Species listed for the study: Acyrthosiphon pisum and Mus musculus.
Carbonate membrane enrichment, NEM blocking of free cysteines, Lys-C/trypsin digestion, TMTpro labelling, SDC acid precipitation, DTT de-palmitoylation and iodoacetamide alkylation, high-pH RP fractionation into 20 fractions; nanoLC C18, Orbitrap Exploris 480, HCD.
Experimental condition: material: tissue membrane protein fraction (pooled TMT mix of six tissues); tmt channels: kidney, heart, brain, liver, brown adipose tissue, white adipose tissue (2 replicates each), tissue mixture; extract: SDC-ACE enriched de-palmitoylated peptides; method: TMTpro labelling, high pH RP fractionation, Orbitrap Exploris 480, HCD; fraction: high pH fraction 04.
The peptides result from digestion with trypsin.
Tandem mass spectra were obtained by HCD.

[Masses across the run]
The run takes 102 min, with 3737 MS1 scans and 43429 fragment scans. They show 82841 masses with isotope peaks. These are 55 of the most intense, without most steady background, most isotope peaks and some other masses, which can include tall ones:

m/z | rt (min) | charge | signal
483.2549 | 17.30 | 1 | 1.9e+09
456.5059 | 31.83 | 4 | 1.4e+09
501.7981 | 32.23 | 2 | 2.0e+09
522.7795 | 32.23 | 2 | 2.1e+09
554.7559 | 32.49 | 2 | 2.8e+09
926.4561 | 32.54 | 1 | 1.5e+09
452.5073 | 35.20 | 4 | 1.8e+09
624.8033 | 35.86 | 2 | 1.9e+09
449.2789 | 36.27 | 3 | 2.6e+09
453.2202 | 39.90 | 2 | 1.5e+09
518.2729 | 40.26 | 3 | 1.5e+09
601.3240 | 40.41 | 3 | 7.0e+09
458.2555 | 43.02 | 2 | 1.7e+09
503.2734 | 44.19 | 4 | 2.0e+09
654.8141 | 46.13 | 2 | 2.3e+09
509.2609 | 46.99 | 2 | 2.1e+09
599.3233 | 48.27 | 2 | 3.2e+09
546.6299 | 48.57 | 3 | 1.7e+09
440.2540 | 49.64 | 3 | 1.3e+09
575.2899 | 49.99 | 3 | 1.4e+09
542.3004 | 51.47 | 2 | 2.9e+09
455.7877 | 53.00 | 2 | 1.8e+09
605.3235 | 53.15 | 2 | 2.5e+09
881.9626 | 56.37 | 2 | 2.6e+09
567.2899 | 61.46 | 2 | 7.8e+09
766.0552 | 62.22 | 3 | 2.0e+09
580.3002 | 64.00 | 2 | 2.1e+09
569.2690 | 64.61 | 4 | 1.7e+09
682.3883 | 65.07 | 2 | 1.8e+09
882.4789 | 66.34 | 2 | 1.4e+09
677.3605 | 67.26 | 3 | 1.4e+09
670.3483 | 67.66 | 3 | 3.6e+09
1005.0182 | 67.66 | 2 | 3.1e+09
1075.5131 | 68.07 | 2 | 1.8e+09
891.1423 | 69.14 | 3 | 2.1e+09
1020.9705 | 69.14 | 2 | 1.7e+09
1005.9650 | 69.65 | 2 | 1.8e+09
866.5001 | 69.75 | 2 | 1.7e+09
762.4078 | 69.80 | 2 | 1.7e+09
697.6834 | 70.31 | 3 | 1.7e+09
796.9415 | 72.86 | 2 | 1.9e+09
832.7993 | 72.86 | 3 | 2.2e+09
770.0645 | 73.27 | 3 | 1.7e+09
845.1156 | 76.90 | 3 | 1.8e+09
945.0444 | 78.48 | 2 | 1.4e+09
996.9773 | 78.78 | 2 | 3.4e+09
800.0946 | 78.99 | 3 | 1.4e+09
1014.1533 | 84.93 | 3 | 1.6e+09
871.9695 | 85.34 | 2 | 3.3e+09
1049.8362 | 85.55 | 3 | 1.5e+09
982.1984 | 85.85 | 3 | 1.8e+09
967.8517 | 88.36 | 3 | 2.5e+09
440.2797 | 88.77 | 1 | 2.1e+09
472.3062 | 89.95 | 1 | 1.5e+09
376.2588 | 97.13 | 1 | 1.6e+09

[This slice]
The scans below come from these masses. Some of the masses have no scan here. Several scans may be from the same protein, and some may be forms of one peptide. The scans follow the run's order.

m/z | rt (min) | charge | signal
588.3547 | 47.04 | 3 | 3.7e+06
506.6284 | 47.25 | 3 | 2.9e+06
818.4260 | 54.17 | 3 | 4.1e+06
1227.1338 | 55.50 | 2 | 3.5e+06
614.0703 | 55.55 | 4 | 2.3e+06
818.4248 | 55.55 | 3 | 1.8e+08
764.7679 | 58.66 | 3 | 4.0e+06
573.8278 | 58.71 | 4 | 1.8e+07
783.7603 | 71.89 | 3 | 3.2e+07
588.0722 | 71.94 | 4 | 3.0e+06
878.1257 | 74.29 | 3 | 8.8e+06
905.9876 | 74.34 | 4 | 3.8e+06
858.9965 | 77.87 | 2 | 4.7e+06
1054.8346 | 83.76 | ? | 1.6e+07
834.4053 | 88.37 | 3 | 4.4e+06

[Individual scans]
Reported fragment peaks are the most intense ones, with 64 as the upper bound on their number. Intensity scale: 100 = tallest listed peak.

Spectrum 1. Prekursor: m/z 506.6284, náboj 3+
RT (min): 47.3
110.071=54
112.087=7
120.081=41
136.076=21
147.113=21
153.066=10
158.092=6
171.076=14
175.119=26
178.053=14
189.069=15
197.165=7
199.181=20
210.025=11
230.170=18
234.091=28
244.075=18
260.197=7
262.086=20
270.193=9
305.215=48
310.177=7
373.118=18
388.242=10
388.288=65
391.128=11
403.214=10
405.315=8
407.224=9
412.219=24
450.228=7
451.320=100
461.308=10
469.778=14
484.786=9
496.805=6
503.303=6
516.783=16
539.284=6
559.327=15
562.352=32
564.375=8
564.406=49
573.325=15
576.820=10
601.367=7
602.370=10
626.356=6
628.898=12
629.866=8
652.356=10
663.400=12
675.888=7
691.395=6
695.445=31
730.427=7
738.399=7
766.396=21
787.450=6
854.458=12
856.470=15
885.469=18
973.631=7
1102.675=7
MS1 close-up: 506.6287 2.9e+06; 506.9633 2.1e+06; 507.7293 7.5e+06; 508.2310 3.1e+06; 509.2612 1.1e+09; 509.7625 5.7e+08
Interpreted peaks: 451.32 [y1]; 564.41 [y2]; 695.45 [y3]; 564.38 [y4 2+]; 628.90 [y5 2+]; 262.09 [b2]; 391.13 [b3]; 412.22 [b4 2+]; 244.08 [b2-H2O]; 373.12 [b3-H2O]; 403.21 [b4-H2O 2+]; 234.09 [a2]; 663.40 [int(TEK(tmtpro))]; 305.22 [whole tag]
Peptide: C(cam)TEK(tmtpro)MIK(tmtpro)
Certainty: 99%

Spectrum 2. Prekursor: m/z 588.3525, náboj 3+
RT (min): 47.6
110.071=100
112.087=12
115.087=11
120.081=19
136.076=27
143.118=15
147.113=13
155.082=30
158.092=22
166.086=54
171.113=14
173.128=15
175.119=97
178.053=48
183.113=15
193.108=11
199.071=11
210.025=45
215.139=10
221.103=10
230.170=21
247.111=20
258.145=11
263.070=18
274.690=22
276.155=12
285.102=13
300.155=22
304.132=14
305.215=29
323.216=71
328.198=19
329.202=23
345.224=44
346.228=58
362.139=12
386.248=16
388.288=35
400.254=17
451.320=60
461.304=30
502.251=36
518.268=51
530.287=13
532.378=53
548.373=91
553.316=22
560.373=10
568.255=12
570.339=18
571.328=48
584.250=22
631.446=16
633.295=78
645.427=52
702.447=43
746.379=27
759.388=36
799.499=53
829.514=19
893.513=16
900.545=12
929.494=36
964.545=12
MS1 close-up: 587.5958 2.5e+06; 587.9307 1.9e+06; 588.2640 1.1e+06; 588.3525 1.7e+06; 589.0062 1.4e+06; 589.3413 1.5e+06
Interpreted peaks: 451.32 [y1]; 548.37 [y2]; 274.69 [y2 2+]; 645.43 [y3]; 323.22 [y3 2+]; 702.45 [y4]; 799.50 [y5]; 400.25 [y5 2+]; 532.38 [b2]; 631.45 [b3]; 893.51 [b5]; 964.55 [b6]; 829.51 [b5-CH4SO]; 900.55 [b6-CH4SO]; 362.14 [int(VM(ox)D)]; 305.22 [whole tag]
Peptide: VK(tmtpro)VM(ox)DAPGPPK(tmtpro)
Certainty: 99%

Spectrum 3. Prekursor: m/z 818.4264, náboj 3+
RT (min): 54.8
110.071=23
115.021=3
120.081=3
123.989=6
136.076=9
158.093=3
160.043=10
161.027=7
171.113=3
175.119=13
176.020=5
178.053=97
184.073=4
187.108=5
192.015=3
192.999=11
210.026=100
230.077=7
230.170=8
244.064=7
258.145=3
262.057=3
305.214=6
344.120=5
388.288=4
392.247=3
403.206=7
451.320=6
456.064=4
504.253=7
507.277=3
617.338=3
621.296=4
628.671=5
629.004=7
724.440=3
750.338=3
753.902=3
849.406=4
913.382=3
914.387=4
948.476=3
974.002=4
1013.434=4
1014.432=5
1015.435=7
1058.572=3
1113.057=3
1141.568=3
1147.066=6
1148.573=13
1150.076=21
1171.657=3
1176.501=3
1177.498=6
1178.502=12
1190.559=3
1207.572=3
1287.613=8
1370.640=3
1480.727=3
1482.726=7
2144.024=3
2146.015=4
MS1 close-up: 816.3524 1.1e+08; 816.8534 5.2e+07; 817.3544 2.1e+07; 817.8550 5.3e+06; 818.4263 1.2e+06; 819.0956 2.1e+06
Interpreted peaks: 175.12 [y1]; 621.30 [y6]; 750.34 [y7]; 849.41 [y8]; 948.48 [y9]; 1207.57 [y11]; 1370.64 [y12]; 392.25 [b1]; 507.28 [b2]; 158.09 [y1-NH3]; 136.08 [imm. Y]; 305.21 [whole tag]
Peptide: (tmtpro)-SDSGK(tmtpro)YC(cam)VVVENSTGSR
Certainty: 90%

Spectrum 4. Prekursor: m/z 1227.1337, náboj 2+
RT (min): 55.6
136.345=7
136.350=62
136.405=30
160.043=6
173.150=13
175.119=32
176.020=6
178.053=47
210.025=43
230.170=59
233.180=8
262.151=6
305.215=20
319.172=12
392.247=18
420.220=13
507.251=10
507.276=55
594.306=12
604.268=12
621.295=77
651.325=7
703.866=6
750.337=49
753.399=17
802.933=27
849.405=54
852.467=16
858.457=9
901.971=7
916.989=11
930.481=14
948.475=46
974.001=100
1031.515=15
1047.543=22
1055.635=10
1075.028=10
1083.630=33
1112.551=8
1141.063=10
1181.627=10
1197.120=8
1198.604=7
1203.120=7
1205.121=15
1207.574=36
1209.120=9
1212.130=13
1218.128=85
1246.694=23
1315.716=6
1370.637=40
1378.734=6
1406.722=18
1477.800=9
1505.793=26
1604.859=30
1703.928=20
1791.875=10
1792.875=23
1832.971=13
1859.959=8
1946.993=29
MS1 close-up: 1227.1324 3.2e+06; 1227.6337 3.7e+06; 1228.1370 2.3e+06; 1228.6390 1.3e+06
The same neutral mass as scan 3, in a different charge state. Recurring here: that scan's b2, y1, y6, y7, y8, y9, y11 and y12.
Interpreted peaks: 175.12 [y1]; 262.15 [y2]; 319.17 [y3]; 420.22 [y4]; 507.25 [y5]; 621.30 [y6]; 750.34 [y7]; 849.41 [y8]; 948.48 [y9]; 1047.54 [y10]; 1207.57 [y11]; 1370.64 [y12]; 901.97 [y13 2+]; 1859.96 [y14]; 930.48 [y14 2+]; 1031.52 [y16 2+]; 392.25 [b1]; 507.28 [b2]; 594.31 [b3]; 651.33 [b4]; 1083.63 [b5]; 1246.69 [b6]; 1406.72 [b7]; 1505.79 [b8]; 753.40 [b8 2+]; 1604.86 [b9]; 802.93 [b9 2+]; 1703.93 [b10]; 852.47 [b10 2+]; 1832.97 [b11]; 916.99 [b11 2+]; 604.27 [y6-NH3]; 1055.64 [a5]; 1378.73 [a7]; 1477.80 [a8]; 1218.13 [prec-H2O 2+]; 305.22 [whole tag]
Peptide: (tmtpro)-SDSGK(tmtpro)YC(cam)VVVENSTGSR
Certainty: 99%

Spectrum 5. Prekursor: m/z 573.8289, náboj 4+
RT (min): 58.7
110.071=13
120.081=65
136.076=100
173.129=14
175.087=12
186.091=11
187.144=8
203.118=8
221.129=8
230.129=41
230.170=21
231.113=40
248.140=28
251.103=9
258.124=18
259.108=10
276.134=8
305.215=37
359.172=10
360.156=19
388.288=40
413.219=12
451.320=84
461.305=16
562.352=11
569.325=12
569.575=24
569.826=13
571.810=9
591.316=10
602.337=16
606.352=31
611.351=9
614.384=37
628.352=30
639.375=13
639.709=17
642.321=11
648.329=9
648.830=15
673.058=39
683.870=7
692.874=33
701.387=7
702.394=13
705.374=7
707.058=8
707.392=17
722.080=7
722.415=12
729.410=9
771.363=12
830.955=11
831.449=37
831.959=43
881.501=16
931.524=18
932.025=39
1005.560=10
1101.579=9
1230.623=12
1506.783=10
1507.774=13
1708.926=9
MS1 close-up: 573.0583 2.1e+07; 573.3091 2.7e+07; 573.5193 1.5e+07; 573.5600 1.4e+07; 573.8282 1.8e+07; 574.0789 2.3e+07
Interpreted peaks: 451.32 [y1]; 614.38 [y2]; 729.41 [y3]; 571.81 [y7 2+]; 628.35 [y8 2+]; 692.87 [y9 2+]; 606.35 [y10 3+]; 639.38 [y11 3+]; 673.06 [y12 3+]; 722.08 [y13 3+]; 276.13 [b2]; 683.87 [y9-H2O 2+]; 258.12 [b2-H2O]; 259.11 [b2-NH3]; 359.17 [b3-H2O]; 360.16 [b3-NH3]; 830.96 [b12-H2O 2+]; 831.45 [b12-NH3 2+]; 248.14 [a2]; 569.33 [prec-H2O 4+]; 569.58 [prec-NH3 4+]; 562.35 [int(K(tmtpro)E)]; 120.08 [imm. F]; 136.08 [imm. Y]; 305.22 [whole tag]; 569.83 [prec-NH3 4+ M+1]; 639.71 [y11 3+ M+1]; 722.42 [y13 3+ M+1]
Peptide: QFTVK(tmtpro)EIREGADYK(tmtpro)
Certainty: 99%

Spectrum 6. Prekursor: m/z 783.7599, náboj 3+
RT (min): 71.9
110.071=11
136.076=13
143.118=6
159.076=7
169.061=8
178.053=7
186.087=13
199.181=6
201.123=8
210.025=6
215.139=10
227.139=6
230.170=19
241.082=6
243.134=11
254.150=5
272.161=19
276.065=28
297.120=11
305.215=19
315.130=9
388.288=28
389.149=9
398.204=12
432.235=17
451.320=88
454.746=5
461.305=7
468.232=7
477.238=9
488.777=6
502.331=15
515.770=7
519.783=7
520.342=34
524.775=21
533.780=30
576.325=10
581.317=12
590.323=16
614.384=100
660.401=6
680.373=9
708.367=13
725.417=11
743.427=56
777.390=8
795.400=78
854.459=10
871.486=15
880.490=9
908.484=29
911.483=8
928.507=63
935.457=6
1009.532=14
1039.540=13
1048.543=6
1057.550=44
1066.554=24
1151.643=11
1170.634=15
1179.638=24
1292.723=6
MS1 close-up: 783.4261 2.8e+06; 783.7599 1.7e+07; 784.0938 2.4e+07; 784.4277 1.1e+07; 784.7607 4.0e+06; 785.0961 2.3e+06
Interpreted peaks: 451.32 [y1]; 614.38 [y2]; 743.43 [y3]; 871.49 [y4]; 928.51 [y5]; 1057.55 [y6]; 1170.63 [y7]; 520.34 [b2]; 680.37 [b3]; 795.40 [b4]; 398.20 [b4 2+]; 908.48 [b5]; 454.75 [b5 2+]; 1009.53 [b6]; 1066.55 [b7]; 533.78 [b7 2+]; 1179.64 [b8]; 590.32 [b8 2+]; 1292.72 [b9]; 725.42 [y3-H2O]; 854.46 [y4-NH3]; 911.48 [y5-NH3]; 1039.54 [y6-H2O]; 502.33 [b2-H2O]; 777.39 [b4-H2O]; 1048.54 [b7-H2O]; 524.78 [b7-H2O 2+]; 581.32 [b8-H2O 2+]; 880.49 [a5]; 1151.64 [a8]; 159.08 [int(TG)]; 186.09 [int(GQ)]; 215.14 [int(IT)]; 243.13 [int(IE)]; 254.15 [int(ITG-H2O)]; 272.16 [int(ITG)]; 276.07 [int(C(cam)D)]; 297.12 [int(EGQ-H2O)]; 315.13 [int(EGQ)]; 389.15 [int(C(cam)DI)]; 708.37 [int(K(tmtpro)C(cam)D)]; 136.08 [imm. Y]; 305.22 [whole tag]
Peptide: SK(tmtpro)C(cam)DITGLIEGQEYK(tmtpro)
Certainty: 98%

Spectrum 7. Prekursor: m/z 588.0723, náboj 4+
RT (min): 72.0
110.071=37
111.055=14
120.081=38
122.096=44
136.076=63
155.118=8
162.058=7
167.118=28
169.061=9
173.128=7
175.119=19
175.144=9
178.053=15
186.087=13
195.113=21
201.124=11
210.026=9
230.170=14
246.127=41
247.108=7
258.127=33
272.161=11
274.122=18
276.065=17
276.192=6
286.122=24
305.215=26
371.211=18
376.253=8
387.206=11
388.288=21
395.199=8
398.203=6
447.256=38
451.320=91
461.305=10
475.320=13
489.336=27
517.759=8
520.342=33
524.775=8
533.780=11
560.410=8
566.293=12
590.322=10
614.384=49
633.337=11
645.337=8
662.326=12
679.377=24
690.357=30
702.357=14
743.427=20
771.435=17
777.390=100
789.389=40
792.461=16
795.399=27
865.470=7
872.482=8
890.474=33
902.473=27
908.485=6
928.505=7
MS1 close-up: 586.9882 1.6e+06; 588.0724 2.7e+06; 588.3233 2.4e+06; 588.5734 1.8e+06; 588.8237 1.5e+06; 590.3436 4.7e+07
Same neutral mass as scan 6, at another charge and at about the same time. The peaks in common include that scan's b4 2+, b5, b7 2+, b8 2+, y1, y2, y3 and y5.
Interpreted peaks: 451.32 [y1]; 614.38 [y2]; 743.43 [y3]; 928.51 [y5]; 520.34 [b2]; 795.40 [b4]; 398.20 [b4 2+]; 908.49 [b5]; 533.78 [b7 2+]; 590.32 [b8 2+]; 777.39 [b4-H2O]; 890.47 [b5-H2O]; 524.78 [b7-H2O 2+]; 272.16 [int(ITG)]; 136.08 [imm. Y]; 305.22 [whole tag]
Peptide: SK(tmtpro)C(cam)DITGLIEGQEYK(tmtpro)
Certainty: 99%

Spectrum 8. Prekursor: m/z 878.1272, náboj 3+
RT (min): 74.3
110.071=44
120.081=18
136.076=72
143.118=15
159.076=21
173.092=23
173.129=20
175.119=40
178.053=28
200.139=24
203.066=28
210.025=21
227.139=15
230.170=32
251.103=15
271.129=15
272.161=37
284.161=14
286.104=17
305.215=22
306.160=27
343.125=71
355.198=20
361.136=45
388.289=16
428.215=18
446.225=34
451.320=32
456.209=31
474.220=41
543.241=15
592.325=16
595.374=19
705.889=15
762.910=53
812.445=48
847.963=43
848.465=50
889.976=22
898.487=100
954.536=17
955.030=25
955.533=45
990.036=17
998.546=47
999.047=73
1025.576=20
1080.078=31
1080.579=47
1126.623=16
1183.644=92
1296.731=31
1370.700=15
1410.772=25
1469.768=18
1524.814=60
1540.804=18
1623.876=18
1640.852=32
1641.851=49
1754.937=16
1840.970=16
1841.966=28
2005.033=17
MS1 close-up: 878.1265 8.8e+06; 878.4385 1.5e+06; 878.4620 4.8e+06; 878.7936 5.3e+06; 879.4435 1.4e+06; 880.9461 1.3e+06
Interpreted peaks: 175.12 [y1]; 306.16 [y2]; 954.54 [y5]; 1025.58 [y6]; 1126.62 [y7]; 1183.64 [y8]; 592.33 [y8 2+]; 1296.73 [y9]; 1410.77 [y10]; 705.89 [y10 2+]; 1524.81 [y11]; 762.91 [y11 2+]; 1623.88 [y12]; 812.45 [y12 2+]; 847.96 [y13 2+]; 898.49 [y14 2+]; 955.03 [y15 2+]; 998.55 [y16 2+]; 1080.08 [y17 2+]; 203.07 [b2]; 361.14 [b4]; 474.22 [b5]; 889.98 [y14-NH3 2+]; 990.04 [y16-NH3 2+]; 286.10 [b3-H2O]; 343.13 [b4-H2O]; 456.21 [b5-H2O]; 446.23 [a5]; 159.08 [int(TG)]; 173.09 [int(TA)]; 251.10 [int(YS)]; 272.16 [int(TGL)]; 136.08 [imm. Y]; 305.22 [whole tag]; 848.47 [y13 2+ M+1]; 955.53 [y15 2+ M+1]; 999.05 [y16 2+ M+1]; 1080.58 [y17 2+ M+1]
Peptide: SDTGLYSITAVNNLGTASK(tmtpro)EMR
Certainty: 99%

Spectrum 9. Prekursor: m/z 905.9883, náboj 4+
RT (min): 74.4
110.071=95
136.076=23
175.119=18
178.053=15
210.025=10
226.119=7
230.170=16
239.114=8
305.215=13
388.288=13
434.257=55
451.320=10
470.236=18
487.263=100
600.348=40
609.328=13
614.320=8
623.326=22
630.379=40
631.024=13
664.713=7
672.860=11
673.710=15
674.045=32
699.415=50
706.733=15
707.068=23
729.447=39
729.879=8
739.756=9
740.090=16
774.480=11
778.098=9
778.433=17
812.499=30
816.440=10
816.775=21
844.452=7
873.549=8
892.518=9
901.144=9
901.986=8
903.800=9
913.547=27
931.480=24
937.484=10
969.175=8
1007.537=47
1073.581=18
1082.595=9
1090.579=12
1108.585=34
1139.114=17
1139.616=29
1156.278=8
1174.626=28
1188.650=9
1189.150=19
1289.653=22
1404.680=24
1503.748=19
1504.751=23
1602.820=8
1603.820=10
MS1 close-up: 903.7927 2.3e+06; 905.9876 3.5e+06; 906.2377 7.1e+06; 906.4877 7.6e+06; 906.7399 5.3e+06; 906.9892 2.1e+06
Interpreted peaks: 175.12 [y1]; 487.26 [y4]; 600.35 [y5]; 699.42 [y6]; 812.50 [y7]; 913.55 [y8]; 1073.58 [y9]; 1174.63 [y10]; 1289.65 [y11]; 1404.68 [y12]; 1503.75 [y13]; 1602.82 [y14]; 1139.11 [y17 2+]; 1188.65 [y18 2+]; 434.26 [b1]; 630.38 [b3]; 729.45 [b4]; 892.52 [b5]; 1007.54 [b6]; 1108.59 [b7]; 623.33 [b8 2+]; 672.86 [b9 2+]; 729.88 [b10 2+]; 631.02 [b11 3+]; 673.71 [b12 3+]; 706.73 [b13 3+]; 739.76 [b14 3+]; 778.10 [b15 3+]; 816.44 [b16 3+]; 470.24 [y4-NH3]; 1090.58 [b7-H2O]; 614.32 [b8-H2O 2+]; 226.12 [int(PQ)]; 239.11 [int(TH)]; 774.48 [int(VNK(tmtpro)Q)]; 110.07 [imm. H]; 136.08 [imm. Y]; 305.22 [whole tag]; 674.05 [b12 3+ M+1]; 707.07 [b13 3+ M+1]; 740.09 [b14 3+ M+1]; 778.43 [b15 3+ M+1]; 816.78 [b16 3+ M+1]; 1139.62 [y17 2+ M+1]; 1189.15 [y18 2+ M+1]; 1504.75 [y13 M+1]; 1603.82 [y14 M+1]
Peptide: (tmtpro)-EPVVYDTHVNK(tmtpro)QVVDDTC(cam)TLVIPQSR
Certainty: 99%

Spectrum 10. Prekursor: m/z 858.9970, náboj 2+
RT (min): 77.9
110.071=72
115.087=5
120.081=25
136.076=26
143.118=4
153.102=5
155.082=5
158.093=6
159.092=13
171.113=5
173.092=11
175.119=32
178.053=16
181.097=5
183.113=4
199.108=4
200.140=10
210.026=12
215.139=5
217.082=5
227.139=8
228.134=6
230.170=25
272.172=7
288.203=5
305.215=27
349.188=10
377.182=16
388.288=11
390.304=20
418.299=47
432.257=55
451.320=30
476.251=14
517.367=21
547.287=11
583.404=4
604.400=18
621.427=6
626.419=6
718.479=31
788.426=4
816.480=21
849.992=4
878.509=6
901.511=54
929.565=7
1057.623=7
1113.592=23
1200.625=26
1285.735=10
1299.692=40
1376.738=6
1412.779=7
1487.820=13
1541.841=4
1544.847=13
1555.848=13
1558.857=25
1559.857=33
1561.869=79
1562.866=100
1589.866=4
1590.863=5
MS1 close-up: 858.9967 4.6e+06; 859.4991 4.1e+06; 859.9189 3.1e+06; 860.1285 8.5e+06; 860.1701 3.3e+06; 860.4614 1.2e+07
Interpreted peaks: 175.12 [y1]; 432.26 [y4]; 547.29 [y5]; 788.43 [y7]; 901.51 [y8]; 1113.59 [y10]; 1200.63 [y11]; 1299.69 [y12]; 418.30 [b1]; 517.37 [b2]; 604.40 [b3]; 816.48 [b5]; 929.57 [b6]; 1057.62 [b7]; 1285.74 [b9]; 158.09 [y1-NH3]; 390.30 [a1]; 849.99 [prec-H2O 2+]; 305.22 [whole tag]
Peptide: (tmtpro)-IVSPDLQLDASVR
Certainty: 99%

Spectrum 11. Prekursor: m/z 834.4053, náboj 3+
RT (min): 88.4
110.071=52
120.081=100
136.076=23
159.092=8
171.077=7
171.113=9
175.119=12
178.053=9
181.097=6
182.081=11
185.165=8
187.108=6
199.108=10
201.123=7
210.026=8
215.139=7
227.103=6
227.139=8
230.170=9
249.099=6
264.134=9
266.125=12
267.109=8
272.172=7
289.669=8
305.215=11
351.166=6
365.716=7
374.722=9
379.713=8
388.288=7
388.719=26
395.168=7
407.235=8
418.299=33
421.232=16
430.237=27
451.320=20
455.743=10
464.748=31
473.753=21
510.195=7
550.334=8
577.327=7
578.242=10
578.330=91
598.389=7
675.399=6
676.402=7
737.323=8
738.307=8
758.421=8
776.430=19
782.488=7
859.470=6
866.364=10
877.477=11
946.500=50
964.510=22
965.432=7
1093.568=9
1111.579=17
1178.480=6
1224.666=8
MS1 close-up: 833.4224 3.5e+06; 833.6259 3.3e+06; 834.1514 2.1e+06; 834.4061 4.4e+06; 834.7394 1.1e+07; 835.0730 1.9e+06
Interpreted peaks: 182.08 [y1]; 578.24 [y4]; 1178.48 [y9]; 418.30 [b1]; 578.33 [b2]; 776.43 [b4]; 877.48 [b5]; 964.51 [b6]; 1111.58 [b7]; 1224.67 [b8]; 758.42 [b4-H2O]; 859.47 [b5-H2O]; 946.50 [b6-H2O]; 1093.57 [b7-H2O]; 550.33 [a2]; 171.11 [int(PT-CO)]; 181.10 [int(PT-H2O)]; 199.11 [int(PT)]; 249.10 [int(EH-H2O)]; 266.13 [int(HQ)]; 267.11 [int(EH)]; 395.17 [int(EHQ)]; 510.20 [int(DEHQ)]; 110.07 [imm. H]; 120.08 [imm. F]; 136.08 [imm. Y]; 305.22 [whole tag]
Peptide: (tmtpro)-LC(cam)PTTSFLVENLDEHQMY
Certainty: 99%

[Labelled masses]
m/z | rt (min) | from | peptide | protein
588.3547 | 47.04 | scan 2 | VK(tmtpro)VM(ox)DAPGPPK(tmtpro) | Ttn
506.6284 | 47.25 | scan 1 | C(cam)TEK(tmtpro)MIK(tmtpro) | Ttn
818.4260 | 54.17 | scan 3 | (tmtpro)-SDSGK(tmtpro)YC(cam)VVVENSTGSR | Ttn
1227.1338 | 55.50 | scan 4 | (tmtpro)-SDSGK(tmtpro)YC(cam)VVVENSTGSR | Ttn
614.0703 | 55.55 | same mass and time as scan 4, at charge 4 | (tmtpro)-SDSGK(tmtpro)YC(cam)VVVENSTGSR | Ttn
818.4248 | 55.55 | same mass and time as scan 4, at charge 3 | (tmtpro)-SDSGK(tmtpro)YC(cam)VVVENSTGSR | Ttn
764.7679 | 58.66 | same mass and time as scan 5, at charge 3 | QFTVK(tmtpro)EIREGADYK(tmtpro) | Ttn
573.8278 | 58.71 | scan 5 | QFTVK(tmtpro)EIREGADYK(tmtpro) | Ttn
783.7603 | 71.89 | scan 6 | SK(tmtpro)C(cam)DITGLIEGQEYK(tmtpro) | Ttn
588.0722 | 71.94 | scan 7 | SK(tmtpro)C(cam)DITGLIEGQEYK(tmtpro) | Ttn
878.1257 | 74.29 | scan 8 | SDTGLYSITAVNNLGTASK(tmtpro)EMR | Ttn
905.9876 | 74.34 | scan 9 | (tmtpro)-EPVVYDTHVNK(tmtpro)QVVDDTC(cam)TLVIPQSR | Ttn
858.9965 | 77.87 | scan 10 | (tmtpro)-IVSPDLQLDASVR | Ttn
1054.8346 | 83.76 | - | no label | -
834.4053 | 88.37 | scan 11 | (tmtpro)-LC(cam)PTTSFLVENLDEHQMY | Ttn

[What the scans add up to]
- Scans 1, 2, 3, 4, 5, 6, 7, 8, 9, 10 and 11: 9 peptides of Titin (Ttn, A2ASS6). These scans cover residues 16840-16846, 16849-16862, 17041-17055, 17137-17154, 17695-17705, 17951-17976, 17978-17999, 18308-18320 and 18673-18689 of its 35213 residues.